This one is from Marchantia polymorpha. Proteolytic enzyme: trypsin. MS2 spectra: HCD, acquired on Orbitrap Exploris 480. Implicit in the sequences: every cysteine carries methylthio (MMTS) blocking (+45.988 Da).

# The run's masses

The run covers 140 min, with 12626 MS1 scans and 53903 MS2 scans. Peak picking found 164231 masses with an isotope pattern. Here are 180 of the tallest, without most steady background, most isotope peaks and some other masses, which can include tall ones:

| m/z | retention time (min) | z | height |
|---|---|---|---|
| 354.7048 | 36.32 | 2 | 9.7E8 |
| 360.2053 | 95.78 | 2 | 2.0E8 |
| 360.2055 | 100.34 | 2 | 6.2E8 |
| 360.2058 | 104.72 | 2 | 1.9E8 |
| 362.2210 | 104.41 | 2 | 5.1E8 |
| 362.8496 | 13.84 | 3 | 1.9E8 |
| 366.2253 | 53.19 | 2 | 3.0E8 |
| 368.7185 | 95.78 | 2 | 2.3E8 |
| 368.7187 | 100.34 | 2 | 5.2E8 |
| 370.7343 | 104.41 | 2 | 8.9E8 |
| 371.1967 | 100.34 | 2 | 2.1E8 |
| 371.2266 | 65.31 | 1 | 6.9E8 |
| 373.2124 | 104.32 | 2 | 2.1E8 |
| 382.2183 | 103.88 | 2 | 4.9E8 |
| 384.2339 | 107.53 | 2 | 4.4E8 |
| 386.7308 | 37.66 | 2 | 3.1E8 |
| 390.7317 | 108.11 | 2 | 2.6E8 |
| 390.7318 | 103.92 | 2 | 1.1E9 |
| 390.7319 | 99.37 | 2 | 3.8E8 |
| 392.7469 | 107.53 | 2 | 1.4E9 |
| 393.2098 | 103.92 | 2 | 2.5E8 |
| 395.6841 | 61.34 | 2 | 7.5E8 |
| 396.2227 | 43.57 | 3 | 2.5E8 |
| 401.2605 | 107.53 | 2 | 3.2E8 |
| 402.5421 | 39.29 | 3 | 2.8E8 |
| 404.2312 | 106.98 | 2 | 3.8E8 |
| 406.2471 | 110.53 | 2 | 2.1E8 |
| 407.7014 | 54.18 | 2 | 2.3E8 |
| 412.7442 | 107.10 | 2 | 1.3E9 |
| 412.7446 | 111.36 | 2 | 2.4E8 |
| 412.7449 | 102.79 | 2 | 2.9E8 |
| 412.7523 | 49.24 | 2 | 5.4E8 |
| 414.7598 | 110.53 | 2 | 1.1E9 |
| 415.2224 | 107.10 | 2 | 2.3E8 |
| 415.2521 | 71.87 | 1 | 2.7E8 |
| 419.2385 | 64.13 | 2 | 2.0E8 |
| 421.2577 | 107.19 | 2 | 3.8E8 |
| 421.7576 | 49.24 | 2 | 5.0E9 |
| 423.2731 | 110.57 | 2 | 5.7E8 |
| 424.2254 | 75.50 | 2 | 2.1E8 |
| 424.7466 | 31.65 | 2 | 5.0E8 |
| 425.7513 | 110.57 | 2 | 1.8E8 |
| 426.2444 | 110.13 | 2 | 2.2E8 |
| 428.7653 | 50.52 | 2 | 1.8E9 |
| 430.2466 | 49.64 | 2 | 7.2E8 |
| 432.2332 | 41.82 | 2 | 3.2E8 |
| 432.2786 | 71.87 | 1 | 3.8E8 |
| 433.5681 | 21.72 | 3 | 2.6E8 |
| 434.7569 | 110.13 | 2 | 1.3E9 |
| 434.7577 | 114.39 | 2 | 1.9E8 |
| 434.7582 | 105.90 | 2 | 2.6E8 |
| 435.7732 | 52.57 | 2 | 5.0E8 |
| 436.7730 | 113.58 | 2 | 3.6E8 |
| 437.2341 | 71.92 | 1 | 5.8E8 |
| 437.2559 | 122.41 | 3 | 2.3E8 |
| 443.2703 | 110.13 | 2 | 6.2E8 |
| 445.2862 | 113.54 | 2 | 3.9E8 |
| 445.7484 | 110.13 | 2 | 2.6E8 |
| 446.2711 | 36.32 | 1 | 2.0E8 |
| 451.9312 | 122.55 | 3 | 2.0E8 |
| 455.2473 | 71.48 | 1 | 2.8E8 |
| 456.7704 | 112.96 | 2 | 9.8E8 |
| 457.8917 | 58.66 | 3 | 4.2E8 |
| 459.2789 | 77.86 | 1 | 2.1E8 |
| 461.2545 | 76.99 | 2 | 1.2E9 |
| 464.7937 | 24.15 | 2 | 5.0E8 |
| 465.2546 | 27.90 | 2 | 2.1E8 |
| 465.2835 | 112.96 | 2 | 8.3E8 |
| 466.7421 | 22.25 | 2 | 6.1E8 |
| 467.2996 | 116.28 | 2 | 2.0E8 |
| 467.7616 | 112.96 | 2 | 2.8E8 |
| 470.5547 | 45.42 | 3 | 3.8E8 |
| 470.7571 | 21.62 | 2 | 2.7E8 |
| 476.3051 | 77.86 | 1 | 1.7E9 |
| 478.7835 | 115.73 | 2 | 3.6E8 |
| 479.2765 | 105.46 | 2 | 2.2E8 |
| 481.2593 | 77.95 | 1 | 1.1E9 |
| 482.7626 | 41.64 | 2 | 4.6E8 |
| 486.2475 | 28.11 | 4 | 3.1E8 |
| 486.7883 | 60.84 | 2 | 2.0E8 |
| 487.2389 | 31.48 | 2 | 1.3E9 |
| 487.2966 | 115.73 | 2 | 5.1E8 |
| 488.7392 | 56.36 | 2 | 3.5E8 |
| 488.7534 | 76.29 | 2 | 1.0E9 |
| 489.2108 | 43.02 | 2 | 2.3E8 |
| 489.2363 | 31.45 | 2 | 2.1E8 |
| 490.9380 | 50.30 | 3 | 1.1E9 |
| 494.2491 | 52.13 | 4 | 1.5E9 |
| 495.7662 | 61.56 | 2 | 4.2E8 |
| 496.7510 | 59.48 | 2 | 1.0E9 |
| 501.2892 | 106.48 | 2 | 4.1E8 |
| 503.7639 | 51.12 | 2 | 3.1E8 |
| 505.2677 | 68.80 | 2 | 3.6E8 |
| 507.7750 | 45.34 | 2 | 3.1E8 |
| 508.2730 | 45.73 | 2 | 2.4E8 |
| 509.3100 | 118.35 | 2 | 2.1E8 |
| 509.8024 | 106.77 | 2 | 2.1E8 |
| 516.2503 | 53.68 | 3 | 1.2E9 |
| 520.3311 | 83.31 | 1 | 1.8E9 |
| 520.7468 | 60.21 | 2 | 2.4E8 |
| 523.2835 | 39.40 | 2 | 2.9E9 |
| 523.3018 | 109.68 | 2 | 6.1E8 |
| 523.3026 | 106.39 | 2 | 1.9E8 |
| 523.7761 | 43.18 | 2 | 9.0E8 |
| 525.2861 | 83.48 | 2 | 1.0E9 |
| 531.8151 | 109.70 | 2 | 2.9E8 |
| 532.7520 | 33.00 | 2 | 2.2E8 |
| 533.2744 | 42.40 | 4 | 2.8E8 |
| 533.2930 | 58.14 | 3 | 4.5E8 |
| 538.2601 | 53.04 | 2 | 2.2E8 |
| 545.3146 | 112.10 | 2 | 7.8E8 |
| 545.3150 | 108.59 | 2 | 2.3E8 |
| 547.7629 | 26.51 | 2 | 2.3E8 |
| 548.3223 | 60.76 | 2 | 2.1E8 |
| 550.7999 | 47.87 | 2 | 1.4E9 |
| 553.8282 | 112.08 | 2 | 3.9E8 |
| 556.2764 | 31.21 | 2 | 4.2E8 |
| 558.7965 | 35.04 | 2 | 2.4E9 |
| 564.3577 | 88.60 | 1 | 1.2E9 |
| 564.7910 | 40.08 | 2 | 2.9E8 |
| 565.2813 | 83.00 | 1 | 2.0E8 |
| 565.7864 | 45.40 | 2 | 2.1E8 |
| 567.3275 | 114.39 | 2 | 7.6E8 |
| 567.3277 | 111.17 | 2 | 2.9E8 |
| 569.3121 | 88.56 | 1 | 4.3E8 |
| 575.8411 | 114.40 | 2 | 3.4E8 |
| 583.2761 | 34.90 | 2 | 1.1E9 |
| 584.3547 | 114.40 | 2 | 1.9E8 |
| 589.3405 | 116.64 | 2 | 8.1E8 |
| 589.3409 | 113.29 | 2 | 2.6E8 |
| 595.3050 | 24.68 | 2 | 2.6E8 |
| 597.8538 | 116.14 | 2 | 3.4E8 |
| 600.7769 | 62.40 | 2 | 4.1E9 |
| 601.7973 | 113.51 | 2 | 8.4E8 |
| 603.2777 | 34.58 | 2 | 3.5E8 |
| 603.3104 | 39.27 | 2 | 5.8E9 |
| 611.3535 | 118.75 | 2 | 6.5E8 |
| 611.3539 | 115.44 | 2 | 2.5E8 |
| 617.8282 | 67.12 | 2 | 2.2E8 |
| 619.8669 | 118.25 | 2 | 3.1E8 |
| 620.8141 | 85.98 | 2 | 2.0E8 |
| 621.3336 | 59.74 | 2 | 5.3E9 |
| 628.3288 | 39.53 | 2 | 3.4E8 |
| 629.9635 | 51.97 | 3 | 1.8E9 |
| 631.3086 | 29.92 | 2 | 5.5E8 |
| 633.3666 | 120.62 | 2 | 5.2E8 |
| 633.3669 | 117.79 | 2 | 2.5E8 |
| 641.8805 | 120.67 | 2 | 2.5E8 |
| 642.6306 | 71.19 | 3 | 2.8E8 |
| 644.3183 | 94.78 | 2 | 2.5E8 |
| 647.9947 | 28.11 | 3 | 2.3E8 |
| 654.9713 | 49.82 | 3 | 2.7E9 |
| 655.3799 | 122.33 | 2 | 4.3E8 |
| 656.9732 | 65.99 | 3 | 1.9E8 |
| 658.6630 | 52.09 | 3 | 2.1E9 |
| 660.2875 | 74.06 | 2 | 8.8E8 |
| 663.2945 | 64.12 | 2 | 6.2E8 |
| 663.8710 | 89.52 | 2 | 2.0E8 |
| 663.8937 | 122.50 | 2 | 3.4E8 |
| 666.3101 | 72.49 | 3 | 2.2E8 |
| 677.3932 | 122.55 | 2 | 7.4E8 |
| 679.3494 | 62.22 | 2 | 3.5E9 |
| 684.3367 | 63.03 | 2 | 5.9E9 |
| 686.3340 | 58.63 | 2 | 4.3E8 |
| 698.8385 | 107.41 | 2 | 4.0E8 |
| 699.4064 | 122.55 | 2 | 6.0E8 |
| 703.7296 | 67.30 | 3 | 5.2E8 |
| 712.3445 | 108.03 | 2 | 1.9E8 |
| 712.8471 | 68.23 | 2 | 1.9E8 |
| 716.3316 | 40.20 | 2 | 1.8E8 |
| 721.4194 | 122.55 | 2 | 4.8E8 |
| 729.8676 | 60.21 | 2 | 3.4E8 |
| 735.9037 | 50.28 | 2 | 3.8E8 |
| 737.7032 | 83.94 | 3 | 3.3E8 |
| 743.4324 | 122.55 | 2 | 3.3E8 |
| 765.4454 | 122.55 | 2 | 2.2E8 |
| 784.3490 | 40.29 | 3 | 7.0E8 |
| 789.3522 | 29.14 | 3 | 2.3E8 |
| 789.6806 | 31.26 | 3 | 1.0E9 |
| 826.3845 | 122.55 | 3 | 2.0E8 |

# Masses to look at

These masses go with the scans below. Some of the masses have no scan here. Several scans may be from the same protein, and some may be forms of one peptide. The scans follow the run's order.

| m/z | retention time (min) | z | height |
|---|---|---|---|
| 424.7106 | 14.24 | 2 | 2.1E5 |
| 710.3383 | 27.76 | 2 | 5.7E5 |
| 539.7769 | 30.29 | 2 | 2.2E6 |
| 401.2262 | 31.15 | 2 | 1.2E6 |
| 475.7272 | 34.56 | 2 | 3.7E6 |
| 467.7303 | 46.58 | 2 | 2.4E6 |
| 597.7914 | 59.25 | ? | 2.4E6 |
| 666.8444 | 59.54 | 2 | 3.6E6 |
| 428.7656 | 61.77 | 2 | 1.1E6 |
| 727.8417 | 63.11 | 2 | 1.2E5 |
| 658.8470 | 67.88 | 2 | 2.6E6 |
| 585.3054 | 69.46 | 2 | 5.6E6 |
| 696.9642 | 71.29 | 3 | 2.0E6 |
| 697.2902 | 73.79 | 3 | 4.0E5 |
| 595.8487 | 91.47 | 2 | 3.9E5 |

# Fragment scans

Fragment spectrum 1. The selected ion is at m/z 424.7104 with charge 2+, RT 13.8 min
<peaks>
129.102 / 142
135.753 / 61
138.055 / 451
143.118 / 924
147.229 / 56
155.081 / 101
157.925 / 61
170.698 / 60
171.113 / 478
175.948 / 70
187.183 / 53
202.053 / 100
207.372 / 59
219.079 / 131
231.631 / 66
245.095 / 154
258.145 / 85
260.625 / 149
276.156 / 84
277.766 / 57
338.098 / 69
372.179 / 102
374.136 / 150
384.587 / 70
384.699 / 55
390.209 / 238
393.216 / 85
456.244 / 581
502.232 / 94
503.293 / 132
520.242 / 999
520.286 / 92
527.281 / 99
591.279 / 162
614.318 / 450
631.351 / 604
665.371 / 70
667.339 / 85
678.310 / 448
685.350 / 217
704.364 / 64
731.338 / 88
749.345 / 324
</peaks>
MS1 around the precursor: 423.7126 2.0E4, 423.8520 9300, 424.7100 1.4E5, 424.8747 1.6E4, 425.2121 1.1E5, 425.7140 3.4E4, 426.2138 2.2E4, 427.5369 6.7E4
Interpreted peaks:
y2 276.156
y4 520.242
y4 2+ 260.625
y5 591.279
y6 678.310
y7 749.345
b2 171.113
b3 258.145
y1-H2O 129.102
y4-CH4SO 456.244
y4-H2O 502.232
y5-CH4SO 527.281
y6-CH4SO 614.318
y7-CH4SO 685.350
y7-H2O 731.338
a2 143.118
internal PM(ox) 245.095
internal PM(ox)E 374.136
Candidates, best first:
  VASAPM(ox)EK: 98%

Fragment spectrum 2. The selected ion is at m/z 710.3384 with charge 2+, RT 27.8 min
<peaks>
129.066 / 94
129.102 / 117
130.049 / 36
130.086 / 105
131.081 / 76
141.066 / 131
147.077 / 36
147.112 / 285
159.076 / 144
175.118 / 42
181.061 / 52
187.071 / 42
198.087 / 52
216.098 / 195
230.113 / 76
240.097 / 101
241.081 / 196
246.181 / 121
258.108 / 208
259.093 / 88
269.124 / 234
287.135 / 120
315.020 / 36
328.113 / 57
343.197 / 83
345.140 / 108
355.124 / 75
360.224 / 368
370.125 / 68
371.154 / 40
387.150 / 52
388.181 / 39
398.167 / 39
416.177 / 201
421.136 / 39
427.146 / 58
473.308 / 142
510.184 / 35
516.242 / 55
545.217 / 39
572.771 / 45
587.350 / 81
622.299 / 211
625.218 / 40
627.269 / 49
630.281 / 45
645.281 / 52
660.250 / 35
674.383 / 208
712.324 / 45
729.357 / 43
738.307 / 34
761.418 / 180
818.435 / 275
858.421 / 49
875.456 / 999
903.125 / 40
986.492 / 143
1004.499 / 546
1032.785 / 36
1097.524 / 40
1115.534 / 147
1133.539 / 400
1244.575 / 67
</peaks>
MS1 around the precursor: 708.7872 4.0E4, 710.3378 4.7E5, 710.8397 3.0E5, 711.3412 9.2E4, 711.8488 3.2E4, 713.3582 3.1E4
Interpreted peaks:
y1 147.112
y2 246.181
y3 360.224
y4 473.308
y5 587.350
y6 674.383
y7 761.418
y8 818.435
y9 875.456
y10 1004.499
y11 1133.539
b2 159.076
b3 287.135
b4 416.177
b5 545.217
y1-H2O 129.102
y1-NH3 130.086
y3-NH3 343.197
y10-H2O 986.492
y11-H2O 1115.534
y12-NH3 1244.575
y12-H2O 2+ 622.299
b2-H2O 141.066
b3-H2O 269.124
b4-H2O 398.167
a2 131.081
a4 388.181
internal EG 187.071
internal SQ-H2O 198.087
internal SQ 216.098
internal QE-CO 230.113
internal QE-H2O 240.097
internal EE-H2O 241.081
internal QE 258.108
internal EE 259.093
internal SQE 345.140
internal QEE 387.150
Candidates, best first:
  ASQEEGGSSNINVK: 99%

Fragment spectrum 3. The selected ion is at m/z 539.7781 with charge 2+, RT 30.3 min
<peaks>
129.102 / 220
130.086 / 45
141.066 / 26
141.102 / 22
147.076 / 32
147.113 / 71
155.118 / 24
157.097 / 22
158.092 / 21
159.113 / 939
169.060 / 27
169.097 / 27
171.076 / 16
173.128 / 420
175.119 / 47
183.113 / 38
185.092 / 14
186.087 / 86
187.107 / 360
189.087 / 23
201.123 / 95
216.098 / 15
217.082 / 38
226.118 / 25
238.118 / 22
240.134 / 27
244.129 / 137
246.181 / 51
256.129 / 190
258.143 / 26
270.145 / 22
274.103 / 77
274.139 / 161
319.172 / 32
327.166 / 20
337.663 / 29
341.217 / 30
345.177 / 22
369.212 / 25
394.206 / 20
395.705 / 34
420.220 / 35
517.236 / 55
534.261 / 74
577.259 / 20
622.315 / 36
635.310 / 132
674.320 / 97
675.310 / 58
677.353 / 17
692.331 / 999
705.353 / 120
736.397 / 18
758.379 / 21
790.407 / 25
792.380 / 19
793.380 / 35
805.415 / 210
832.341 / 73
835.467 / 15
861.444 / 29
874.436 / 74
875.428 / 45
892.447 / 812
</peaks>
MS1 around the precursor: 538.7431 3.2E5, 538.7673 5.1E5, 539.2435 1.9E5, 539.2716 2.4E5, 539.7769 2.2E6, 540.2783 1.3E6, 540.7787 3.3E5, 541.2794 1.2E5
Interpreted peaks:
y1 175.119
y3 319.172
y4 420.220
y5 534.261
y6 635.310
y7 692.331
y8 805.415
y9 892.447
b2 187.107
b3 274.139
y1-NH3 158.092
y5-NH3 517.236
y7-H2O 674.320
y7-NH3 675.310
y7-H2O 2+ 337.663
y8-H2O 2+ 394.206
y9-H2O 874.436
y9-NH3 875.428
b2-H2O 169.097
b3-H2O 256.129
b4-H2O 369.212
a2 159.113
internal SI-CO 173.128
internal SI-H2O 183.113
internal SI 201.123
internal TN 216.098
internal SIG-H2O 240.134
internal SIG 258.143
Candidates, best first:
  SVSIGTNTGSR: 99%

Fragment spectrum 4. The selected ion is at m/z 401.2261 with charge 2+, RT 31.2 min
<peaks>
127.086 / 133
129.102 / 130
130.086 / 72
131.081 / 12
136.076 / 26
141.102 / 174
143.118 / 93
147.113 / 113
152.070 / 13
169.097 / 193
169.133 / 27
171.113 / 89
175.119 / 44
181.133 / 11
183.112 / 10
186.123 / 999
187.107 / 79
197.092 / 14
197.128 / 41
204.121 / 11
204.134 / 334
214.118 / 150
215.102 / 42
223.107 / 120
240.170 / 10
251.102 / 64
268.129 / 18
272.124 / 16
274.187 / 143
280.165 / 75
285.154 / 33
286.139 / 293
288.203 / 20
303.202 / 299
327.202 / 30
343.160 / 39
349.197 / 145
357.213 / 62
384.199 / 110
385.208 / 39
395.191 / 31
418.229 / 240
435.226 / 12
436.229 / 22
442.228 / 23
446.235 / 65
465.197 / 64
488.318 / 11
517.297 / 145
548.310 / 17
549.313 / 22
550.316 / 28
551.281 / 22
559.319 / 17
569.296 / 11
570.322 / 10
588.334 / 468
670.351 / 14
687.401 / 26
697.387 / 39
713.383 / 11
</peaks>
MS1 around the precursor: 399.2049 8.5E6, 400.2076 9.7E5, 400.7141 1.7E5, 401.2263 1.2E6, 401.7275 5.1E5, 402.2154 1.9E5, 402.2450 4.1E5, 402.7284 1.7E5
Interpreted peaks:
y1 147.113
y2 204.134
y3 303.202
y4 418.229
y5 517.297
y6 588.334
y7 687.401
b2 214.118
b3 285.154
y1-H2O 129.102
y1-NH3 130.086
y2-NH3 187.107
y6-H2O 570.322
b2-NH3 197.092
b3-NH3 268.129
a2 186.123
internal VA-CO 143.118
internal VA 171.113
internal VD 215.102
internal DVG 272.124
internal AVD 286.139
internal VAVD 385.208
Candidates, best first:
  NVAVDVGK: 99%

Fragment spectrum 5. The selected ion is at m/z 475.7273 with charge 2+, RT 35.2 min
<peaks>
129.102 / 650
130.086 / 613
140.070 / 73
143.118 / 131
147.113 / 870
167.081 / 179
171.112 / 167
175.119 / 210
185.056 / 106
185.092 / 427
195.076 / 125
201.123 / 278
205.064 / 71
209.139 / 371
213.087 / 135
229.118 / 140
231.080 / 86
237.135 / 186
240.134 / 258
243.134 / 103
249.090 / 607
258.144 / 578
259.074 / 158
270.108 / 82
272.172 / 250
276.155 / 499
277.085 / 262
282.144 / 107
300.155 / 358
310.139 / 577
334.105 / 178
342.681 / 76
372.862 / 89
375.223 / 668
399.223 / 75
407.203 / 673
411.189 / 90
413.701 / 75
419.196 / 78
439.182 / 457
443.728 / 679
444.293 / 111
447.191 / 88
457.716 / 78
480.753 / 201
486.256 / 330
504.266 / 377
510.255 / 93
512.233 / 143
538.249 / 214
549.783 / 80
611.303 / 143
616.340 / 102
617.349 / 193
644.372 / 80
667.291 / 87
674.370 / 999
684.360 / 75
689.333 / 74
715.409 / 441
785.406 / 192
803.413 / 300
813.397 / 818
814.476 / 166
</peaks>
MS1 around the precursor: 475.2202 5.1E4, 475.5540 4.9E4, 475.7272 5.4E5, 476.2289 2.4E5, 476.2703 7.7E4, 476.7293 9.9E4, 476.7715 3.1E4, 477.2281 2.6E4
Interpreted peaks:
y1 147.113
y2 276.155
y3 375.223
y4 504.266
y5 617.349
y6 674.370
y7 803.413
b2 277.085
b3 334.105
b4 447.191
y1-H2O 129.102
y1-NH3 130.086
y2-H2O 258.144
y4-H2O 486.256
y7-H2O 785.406
b2-CH4SO 213.087
b2-H2O 259.074
b3-CH4SO 270.108
b5-CH4SO 512.233
b6-CH4SO 611.303
a2 249.090
a4 419.196
prec-CH4SO 2+ 443.728
internal GL-CO 143.118
internal GL 171.112
internal EV-CO 201.123
internal EV 229.118
internal LE 243.134
internal EGL-H2O 282.144
internal EGL 300.155
internal GLEV 399.223
Candidates, best first:
  M(ox)EGLEVEK: 99%

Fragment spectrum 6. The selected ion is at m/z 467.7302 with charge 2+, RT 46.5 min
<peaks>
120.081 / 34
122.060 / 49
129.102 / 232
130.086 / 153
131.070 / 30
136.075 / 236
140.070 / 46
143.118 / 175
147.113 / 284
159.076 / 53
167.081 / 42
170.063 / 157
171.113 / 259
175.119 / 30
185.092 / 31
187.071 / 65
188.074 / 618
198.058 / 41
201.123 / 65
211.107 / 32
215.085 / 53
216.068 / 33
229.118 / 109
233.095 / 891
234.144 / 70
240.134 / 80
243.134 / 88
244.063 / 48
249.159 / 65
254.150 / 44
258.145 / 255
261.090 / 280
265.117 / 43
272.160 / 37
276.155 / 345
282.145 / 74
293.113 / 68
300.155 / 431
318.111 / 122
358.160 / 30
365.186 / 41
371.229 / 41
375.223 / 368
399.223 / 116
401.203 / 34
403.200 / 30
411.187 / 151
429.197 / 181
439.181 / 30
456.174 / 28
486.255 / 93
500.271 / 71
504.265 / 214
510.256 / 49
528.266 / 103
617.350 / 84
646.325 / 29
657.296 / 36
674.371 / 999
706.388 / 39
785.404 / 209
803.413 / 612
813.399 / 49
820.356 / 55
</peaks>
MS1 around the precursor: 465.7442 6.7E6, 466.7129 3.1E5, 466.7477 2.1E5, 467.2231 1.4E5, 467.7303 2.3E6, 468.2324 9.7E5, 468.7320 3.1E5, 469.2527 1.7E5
Against scan 5, the neutral mass is about 15.99 Da lighter. The peaks in common include scan 5's y1, y2, y3, y4, y5, y6 and y7. Shifted by that mass: scan 5's b2 to 261.090, b3 to 318.111.
Interpreted peaks:
y1 147.113
y2 276.155
y3 375.223
y4 504.265
y5 617.350
y6 674.371
y7 803.413
b2 261.090
b3 318.111
y1-H2O 129.102
y1-NH3 130.086
y2-H2O 258.145
y4-H2O 486.255
y7-H2O 785.404
a2 233.095
internal GL-CO 143.118
internal EG-CO 159.076
internal GL 171.113
internal EG 187.071
internal EV-CO 201.123
internal EV-H2O 211.107
internal EV 229.118
internal LE 243.134
internal EGL-H2O 282.145
internal EGL 300.155
internal EVE 358.160
internal GLEV 399.223
internal EGLE 429.197
Candidates, best first:
  MEGLEVEK: 99%

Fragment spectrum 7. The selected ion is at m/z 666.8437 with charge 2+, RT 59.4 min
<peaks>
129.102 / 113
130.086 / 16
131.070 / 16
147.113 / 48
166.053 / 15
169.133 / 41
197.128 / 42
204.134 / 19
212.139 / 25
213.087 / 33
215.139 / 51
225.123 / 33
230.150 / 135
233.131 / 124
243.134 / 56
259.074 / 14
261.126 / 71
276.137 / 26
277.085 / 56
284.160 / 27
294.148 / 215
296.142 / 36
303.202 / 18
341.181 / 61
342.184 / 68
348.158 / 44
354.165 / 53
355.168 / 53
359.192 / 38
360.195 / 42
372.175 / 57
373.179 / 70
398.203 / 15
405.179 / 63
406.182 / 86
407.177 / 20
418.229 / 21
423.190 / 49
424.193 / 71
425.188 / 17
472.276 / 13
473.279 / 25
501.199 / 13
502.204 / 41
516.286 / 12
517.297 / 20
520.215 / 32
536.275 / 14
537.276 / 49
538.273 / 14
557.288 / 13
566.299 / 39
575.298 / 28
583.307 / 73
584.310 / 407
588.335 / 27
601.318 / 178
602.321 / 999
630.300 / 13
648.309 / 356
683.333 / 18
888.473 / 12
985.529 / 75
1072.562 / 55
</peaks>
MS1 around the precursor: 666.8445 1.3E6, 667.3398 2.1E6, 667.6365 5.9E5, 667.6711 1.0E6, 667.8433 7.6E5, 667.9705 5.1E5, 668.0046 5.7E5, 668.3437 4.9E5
Relative to scan 4, the neutral mass is about 531.24 Da heavier. The peaks in common include scan 4's y1, y2, y3, y4, y5 and y6.
Interpreted peaks:
y1 147.113
y2 204.134
y3 303.202
y4 418.229
y5 517.297
y6 588.335
y9 888.473
y10 985.529
y11 1072.562
b2 261.126
b3 348.158
y1-H2O 129.102
y1-NH3 130.086
b2-CH4SO 197.128
b3-CH4SO 284.160
a2 233.131
internal PSNV 398.203
Candidates, best first:
  M(ox)ISPSNVAVDVGK: 99%

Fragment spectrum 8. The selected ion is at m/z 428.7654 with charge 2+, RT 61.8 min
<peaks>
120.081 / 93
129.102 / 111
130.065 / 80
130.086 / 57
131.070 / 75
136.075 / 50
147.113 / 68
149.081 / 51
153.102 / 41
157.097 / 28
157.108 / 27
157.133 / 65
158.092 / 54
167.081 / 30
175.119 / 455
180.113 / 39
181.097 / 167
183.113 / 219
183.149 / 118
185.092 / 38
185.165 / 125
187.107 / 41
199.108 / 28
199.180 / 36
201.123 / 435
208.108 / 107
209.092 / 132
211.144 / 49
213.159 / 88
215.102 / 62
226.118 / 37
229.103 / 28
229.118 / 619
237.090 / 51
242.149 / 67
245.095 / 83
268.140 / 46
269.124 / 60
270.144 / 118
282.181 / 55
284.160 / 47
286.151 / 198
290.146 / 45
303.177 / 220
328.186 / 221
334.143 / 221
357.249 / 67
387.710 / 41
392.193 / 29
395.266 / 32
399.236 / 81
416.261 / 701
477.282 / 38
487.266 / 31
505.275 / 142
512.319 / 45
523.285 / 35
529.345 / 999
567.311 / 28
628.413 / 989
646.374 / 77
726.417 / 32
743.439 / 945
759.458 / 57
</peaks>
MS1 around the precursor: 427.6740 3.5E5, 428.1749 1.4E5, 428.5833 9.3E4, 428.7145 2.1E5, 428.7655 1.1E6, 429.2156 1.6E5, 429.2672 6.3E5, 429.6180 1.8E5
Interpreted peaks:
y1 175.119
y2 303.177
y3 416.261
y4 529.345
y5 628.413
y6 743.439
b2 229.118
b3 328.186
y1-H2O 157.108
y1-NH3 158.092
y2-NH3 286.151
y3-NH3 399.236
y4-NH3 512.319
y6-NH3 726.417
a2 201.123
internal VL-CO 185.165
internal DV-CO 187.107
internal VL 213.159
internal DV 215.102
internal IQ 242.149
Candidates, best first:
  LDVLIQR: 99%

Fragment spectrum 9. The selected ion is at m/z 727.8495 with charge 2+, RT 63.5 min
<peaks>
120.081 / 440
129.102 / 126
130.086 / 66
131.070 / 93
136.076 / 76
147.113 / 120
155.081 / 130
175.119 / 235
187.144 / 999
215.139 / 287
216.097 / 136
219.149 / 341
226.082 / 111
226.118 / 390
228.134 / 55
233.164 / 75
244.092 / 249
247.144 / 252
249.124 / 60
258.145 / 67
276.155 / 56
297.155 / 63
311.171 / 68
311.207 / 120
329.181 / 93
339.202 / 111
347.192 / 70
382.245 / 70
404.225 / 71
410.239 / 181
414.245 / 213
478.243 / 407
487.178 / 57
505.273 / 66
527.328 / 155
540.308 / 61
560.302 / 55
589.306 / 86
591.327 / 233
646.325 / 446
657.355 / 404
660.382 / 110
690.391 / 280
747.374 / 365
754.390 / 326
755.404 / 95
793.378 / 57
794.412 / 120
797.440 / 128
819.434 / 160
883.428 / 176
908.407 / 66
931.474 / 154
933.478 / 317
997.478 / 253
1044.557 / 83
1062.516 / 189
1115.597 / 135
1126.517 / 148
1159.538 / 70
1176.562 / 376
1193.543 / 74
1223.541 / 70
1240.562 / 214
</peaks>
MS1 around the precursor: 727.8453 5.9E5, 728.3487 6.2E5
Interpreted peaks:
y1 175.119
y4 478.243
y5 591.327
y6 754.390
y7 883.428
y8 997.478
y9 1126.517
y10 1240.562
b2 215.139
b3 329.181
y4-CH4SO 414.245
y5-CH4SO 527.328
y6-CH4SO 690.391
y7-CH4SO 819.434
y8-CH4SO 933.478
y9-CH4SO 1062.516
y10-CH4SO 1176.562
y10-NH3 1223.541
b3-H2O 311.171
a2 187.144
internal NENE 487.178
imm Y 136.076
Candidates, best first:
  TLNENEYIGM(ox)VR: 99%

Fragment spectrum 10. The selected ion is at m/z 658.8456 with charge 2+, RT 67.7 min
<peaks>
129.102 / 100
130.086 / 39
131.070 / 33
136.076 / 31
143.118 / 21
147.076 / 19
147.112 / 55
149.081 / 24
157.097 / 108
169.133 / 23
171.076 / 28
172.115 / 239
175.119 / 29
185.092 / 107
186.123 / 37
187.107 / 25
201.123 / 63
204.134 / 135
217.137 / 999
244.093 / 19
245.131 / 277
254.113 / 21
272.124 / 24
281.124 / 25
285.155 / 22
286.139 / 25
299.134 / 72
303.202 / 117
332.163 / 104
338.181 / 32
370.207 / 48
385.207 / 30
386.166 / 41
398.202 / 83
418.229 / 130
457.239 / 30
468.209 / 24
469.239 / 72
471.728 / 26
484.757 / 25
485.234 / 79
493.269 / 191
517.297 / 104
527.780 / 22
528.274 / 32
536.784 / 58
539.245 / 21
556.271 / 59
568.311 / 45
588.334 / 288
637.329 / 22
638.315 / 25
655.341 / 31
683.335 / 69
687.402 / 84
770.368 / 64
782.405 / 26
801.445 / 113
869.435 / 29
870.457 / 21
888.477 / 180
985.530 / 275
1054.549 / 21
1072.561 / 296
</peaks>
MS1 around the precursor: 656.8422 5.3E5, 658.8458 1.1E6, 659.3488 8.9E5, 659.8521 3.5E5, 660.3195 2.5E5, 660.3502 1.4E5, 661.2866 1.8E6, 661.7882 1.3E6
Against scan 7, the neutral mass is about 16.00 Da lighter. Recurring here: scan 7's y2, y3, y4, y5, y6, y9, y10 and y11. Shifted by that mass: that scan's b2 to 245.131, b3 to 332.163.
Interpreted peaks:
y1 147.112
y2 204.134
y3 303.202
y4 418.229
y5 517.297
y6 588.334
y7 687.402
y8 801.445
y9 888.477
y10 985.530
y10 2+ 493.269
y11 1072.561
y11 2+ 536.784
b2 245.131
b3 332.163
y1-H2O 129.102
y1-NH3 130.086
y2-H2O 186.123
y2-NH3 187.107
y10-NH3 2+ 484.757
y11-H2O 1054.549
y11-H2O 2+ 527.780
y11-NH3 2+ 528.274
a2 217.137
internal VG 157.097
internal SP 185.092
internal IS 201.123
internal SPS-H2O 254.113
internal SPS 272.124
internal PSN-H2O 281.124
internal NVA 285.155
internal AVD 286.139
internal PSN 299.134
internal ISPS 385.207
internal SPSN 386.166
internal PSNV 398.202
internal PSNVA 469.239
internal PSNVAV 568.311
Candidates, best first:
  MISPSNVAVDVGK: 99%

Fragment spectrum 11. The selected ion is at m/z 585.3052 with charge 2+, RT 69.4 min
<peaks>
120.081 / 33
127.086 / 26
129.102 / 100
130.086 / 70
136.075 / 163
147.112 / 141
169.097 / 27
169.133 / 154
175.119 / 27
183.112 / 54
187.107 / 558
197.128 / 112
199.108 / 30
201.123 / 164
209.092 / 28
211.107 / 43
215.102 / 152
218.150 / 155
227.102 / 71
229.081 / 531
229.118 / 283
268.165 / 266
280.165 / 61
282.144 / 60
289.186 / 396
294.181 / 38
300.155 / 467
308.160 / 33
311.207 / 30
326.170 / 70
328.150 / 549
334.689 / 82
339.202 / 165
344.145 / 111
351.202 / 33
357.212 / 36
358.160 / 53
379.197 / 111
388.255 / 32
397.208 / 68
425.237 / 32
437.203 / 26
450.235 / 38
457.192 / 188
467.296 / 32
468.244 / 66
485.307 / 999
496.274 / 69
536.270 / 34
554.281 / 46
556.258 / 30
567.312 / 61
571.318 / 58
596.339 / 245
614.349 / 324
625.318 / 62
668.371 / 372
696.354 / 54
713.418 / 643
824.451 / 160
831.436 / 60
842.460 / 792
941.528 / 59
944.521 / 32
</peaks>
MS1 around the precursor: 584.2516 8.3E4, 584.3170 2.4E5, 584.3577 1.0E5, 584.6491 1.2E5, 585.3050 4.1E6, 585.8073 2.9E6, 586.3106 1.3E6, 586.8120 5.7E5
Interpreted peaks:
y1 147.112
y2 218.150
y3 289.186
y4 388.255
y5 485.307
y6 614.349
y7 713.418
y7 2+ 357.212
y8 842.460
y9 941.528
b2 229.081
b3 328.150
b4 457.192
b5 556.258
y1-H2O 129.102
y1-NH3 130.086
y2-NH3 201.123
y6-H2O 596.339
y8-H2O 824.451
a3 300.155
internal PV-CO 169.133
internal DV-CO 187.107
internal PV 197.128
internal EP-CO 199.108
internal EP-H2O 209.092
internal VE-H2O 211.107
internal DV 215.102
internal EP 227.102
internal VE 229.118
internal PVA 268.165
internal VEP-H2O 308.160
internal VEP 326.170
internal PVAA 339.202
internal DVE 344.145
internal EVE 358.160
internal EPVA 397.208
internal VEPV 425.237
Candidates, best first:
  (ac)-ADVEVEPVAAK: 99%

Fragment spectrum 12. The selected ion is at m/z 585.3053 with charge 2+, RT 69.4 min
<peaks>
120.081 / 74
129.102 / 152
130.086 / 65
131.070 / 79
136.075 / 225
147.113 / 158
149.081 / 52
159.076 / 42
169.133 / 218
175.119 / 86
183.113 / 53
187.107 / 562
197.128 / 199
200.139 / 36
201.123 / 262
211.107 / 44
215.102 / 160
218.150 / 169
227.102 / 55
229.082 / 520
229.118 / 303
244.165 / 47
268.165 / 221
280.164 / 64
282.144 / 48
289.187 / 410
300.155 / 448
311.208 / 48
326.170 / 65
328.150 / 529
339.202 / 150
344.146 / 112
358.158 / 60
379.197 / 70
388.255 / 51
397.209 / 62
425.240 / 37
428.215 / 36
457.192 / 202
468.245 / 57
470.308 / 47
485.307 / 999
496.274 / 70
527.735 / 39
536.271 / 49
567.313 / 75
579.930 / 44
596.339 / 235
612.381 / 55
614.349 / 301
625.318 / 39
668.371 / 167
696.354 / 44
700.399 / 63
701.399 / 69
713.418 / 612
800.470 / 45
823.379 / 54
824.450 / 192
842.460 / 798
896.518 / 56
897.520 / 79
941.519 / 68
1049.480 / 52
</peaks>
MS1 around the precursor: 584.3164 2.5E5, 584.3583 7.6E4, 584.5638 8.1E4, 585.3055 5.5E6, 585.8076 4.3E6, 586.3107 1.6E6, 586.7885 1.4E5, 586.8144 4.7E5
The same precursor as scan 11 and at about the same time. The peaks in common include that scan's y2, y3, y4, y5, y6, y7, y8 and y9.
Interpreted peaks:
y1 147.113
y2 218.150
y3 289.187
y4 388.255
y5 485.307
y6 614.349
y7 713.418
y8 842.460
y9 941.519
b2 229.082
b3 328.150
b4 457.192
y1-H2O 129.102
y1-NH3 130.086
y2-H2O 200.139
y2-NH3 201.123
y6-H2O 596.339
y8-H2O 824.450
a3 300.155
internal PV-CO 169.133
internal DV-CO 187.107
internal PV 197.128
internal VE-H2O 211.107
internal DV 215.102
internal EP 227.102
internal VE 229.118
internal PVA 268.165
internal VEP 326.170
internal PVAA 339.202
internal DVE 344.146
internal EVE 358.158
internal EPVA 397.209
internal VEPV 425.240
Candidates, best first:
  (ac)-ADVEVEPVAAK: 99%
Apparently also in the isolation window: TPSAALENAPVETPVVR [z=3] - y1 175.119, b5 428.215, y4 470.308, y6 700.399, y8 896.518

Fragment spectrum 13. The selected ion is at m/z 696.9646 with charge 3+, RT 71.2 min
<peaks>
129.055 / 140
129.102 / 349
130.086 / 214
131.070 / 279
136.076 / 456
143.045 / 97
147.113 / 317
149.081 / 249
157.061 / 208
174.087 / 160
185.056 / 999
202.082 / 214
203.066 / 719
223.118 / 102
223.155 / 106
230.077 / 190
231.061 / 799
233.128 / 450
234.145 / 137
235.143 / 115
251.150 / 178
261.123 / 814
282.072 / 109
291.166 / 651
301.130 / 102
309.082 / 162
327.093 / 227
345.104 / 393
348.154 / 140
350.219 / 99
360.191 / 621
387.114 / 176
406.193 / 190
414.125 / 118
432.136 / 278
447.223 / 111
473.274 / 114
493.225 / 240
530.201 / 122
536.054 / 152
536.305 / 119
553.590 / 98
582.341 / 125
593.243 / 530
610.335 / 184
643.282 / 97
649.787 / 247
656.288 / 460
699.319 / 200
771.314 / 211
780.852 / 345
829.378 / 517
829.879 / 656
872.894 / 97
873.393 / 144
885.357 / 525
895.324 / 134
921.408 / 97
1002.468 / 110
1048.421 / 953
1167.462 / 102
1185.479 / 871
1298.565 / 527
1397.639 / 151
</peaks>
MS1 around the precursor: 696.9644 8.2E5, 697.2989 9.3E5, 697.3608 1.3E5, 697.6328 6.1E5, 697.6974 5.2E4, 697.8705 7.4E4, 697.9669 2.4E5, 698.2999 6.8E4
Interpreted peaks:
y1 147.113
y2 234.145
y3 291.166
y4 406.193
y5 493.225
y6 656.288
y7 771.314
y8 885.357
y9 1048.421
y10 1185.479
y10 2+ 593.243
y11 1298.565
y11 2+ 649.787
y12 1397.639
y12 2+ 699.319
y13 2+ 780.852
y14 2+ 829.378
y15 2+ 872.894
b2 231.061
b3 345.104
b4 432.136
y1-H2O 129.102
y1-NH3 130.086
y10-H2O 1167.462
y16-NH3 2+ 921.408
b3-H2O 327.093
b4-H2O 414.125
a2 203.066
internal NS-CO 174.087
internal NS 202.082
internal LH-CO 223.155
internal DN 230.077
internal PY-CO 233.128
internal LH 251.150
internal PY 261.123
internal HY 301.130
internal SPY 348.154
internal VLH 350.219
internal PYV 360.191
internal SPYV 447.223
internal PYVL 473.274
internal HYND 530.201
internal PYVLH 610.335
imm Y 136.076
y14 2+ isotope 829.879
y15 2+ isotope 873.393
Candidates, best first:
  DDNSPYVLHYNDYSDGSK: 99%

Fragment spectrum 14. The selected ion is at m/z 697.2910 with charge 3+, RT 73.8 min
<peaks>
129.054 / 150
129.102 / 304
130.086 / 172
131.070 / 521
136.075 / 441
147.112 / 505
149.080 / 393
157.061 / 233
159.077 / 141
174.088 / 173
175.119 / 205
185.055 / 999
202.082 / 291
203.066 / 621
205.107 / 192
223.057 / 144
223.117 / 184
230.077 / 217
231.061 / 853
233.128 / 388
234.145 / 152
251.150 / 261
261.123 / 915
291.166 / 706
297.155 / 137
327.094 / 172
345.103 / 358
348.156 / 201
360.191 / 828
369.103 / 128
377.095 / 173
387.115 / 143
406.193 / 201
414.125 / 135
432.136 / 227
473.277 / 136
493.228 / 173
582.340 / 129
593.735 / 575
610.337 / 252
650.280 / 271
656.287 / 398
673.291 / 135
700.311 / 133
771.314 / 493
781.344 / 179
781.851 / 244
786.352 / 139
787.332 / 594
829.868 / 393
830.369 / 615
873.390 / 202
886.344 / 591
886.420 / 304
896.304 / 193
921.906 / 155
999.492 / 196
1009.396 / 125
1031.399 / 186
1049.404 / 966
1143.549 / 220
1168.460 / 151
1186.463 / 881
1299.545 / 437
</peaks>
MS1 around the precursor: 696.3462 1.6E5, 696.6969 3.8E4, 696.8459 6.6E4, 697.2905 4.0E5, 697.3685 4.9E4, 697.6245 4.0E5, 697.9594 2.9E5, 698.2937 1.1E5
Compared with scan 13, the neutral mass is about 0.98 Da heavier. Shared peaks include scan 13's b4, y1, y2, y3, y4, y5, y6 and y7. Moved by the same mass, divided by the ion's charge: scan 13's y8 to 886.344, y9 to 1049.404, y10 to 1186.463, y10 2+ to 593.735, y11 to 1299.545.
Interpreted peaks:
y1 147.112
y2 234.145
y3 291.166
y4 406.193
y5 493.228
y6 656.287
y7 771.314
y8 886.344
y9 1049.404
y10 1186.463
y10 2+ 593.735
y11 1299.545
y11 2+ 650.280
y13 2+ 781.344
y14 2+ 829.868
y15 2+ 873.390
b2 231.061
b3 345.103
b4 432.136
y1-H2O 129.102
y1-NH3 130.086
y9-H2O 1031.399
y10-H2O 1168.460
b3-H2O 327.094
b4-H2O 414.125
a2 203.066
internal NS-CO 174.088
internal NS 202.082
internal DN 230.077
internal PY-CO 233.128
internal LH 251.150
internal PY 261.123
internal SPY 348.156
internal PYV 360.191
internal PYVL 473.277
internal PYVLH 610.337
imm Y 136.075
y13 2+ isotope 781.851
y14 2+ isotope 830.369
Candidates, best first:
  DDNSPYVLHYN(deam)DYSDGSK: 99%

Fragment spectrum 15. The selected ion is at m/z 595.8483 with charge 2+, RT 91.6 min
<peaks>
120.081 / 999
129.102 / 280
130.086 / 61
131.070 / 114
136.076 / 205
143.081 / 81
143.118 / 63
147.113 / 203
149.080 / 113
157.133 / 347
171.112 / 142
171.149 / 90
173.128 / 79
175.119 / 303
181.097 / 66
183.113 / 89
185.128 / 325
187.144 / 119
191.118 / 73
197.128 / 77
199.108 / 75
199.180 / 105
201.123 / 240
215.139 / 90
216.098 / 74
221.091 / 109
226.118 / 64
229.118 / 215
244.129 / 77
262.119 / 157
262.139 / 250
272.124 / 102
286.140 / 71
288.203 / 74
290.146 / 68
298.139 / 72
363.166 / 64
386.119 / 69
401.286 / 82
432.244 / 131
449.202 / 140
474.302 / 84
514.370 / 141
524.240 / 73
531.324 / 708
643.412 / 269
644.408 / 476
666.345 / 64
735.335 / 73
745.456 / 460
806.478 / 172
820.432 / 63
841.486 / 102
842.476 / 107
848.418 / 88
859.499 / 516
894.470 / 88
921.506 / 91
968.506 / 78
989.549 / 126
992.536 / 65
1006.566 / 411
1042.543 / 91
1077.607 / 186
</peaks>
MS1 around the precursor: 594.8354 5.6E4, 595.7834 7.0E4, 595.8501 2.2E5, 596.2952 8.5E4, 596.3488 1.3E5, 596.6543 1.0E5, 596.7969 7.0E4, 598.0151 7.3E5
Interpreted peaks:
y1 175.119
y4 474.302
y5 531.324
y6 644.408
y7 745.456
y8 859.499
y9 1006.566
y10 1077.607
b2 185.128
y8-H2O 841.486
y8-NH3 842.476
y9-NH3 989.549
a2 157.133
internal IG-CO 143.118
internal IG 171.112
internal SL-CO 173.128
internal SL-H2O 183.113
internal TI-CO 187.144
internal TI-H2O 197.128
internal SL 201.123
internal TI 215.139
internal NT 216.098
internal FN 262.119
internal FNT 363.166
imm F 120.081
Candidates, best first:
  LAFNTIGSLVR: 99%

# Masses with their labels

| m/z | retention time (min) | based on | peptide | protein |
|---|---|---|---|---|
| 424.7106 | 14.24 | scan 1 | VASAPM(ox)EK | asparagine--tRNA ligase (A0A176VRX9) |
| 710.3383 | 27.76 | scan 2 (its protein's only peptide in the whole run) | ASQEEGGSSNINVK | Glycosyltransferase (A0A176VB69) (rests on one peptide) |
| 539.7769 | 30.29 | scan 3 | SVSIGTNTGSR | ABC transporter domain-containing protein (A0A176W2H0) |
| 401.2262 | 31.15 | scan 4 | NVAVDVGK | Geranylgeranyl diphosphate reductase, chloroplastic (A0AAF6BBV5) |
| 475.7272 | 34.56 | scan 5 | M(ox)EGLEVEK | asparagine--tRNA ligase (A0A176VRX9) |
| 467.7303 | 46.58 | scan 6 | MEGLEVEK | asparagine--tRNA ligase (A0A176VRX9) |
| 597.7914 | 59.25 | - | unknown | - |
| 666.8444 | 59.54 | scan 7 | M(ox)ISPSNVAVDVGK | Geranylgeranyl diphosphate reductase, chloroplastic (A0AAF6BBV5) |
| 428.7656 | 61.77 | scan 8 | LDVLIQR | asparagine--tRNA ligase (A0A176VRX9) |
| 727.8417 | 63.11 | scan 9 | TLNENEYIGM(ox)VR | Geranylgeranyl diphosphate reductase, chloroplastic (A0AAF6BBV5) |
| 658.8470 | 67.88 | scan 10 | MISPSNVAVDVGK | Geranylgeranyl diphosphate reductase, chloroplastic (A0AAF6BBV5) |
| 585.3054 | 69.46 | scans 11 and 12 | (ac)-ADVEVEPVAAK | asparagine--tRNA ligase (A0A176VRX9) |
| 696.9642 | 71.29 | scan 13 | DDNSPYVLHYNDYSDGSK | Geranylgeranyl diphosphate reductase, chloroplastic (A0AAF6BBV5) |
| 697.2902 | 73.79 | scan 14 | DDNSPYVLHYN(deam)DYSDGSK | Geranylgeranyl diphosphate reductase, chloroplastic (A0AAF6BBV5) |
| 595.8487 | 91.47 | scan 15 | LAFNTIGSLVR | Geranylgeranyl diphosphate reductase, chloroplastic (A0AAF6BBV5) |

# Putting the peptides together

- Scans 1, 5, 6, 8, 11 and 12: 4 peptides of asparagine--tRNA ligase (AXG93_285s1040, A0A176VRX9). These scans cover residues 2-28 and 495-501 of its 561 residues.
- Scans 4, 7, 9, 10, 13, 14 and 15: 5 peptides of Geranylgeranyl diphosphate reductase, chloroplastic (Mp_4g20130, A0AAF6BBV5). These scans cover residues 183-207, 239-256 and 504-514 of its 527 residues.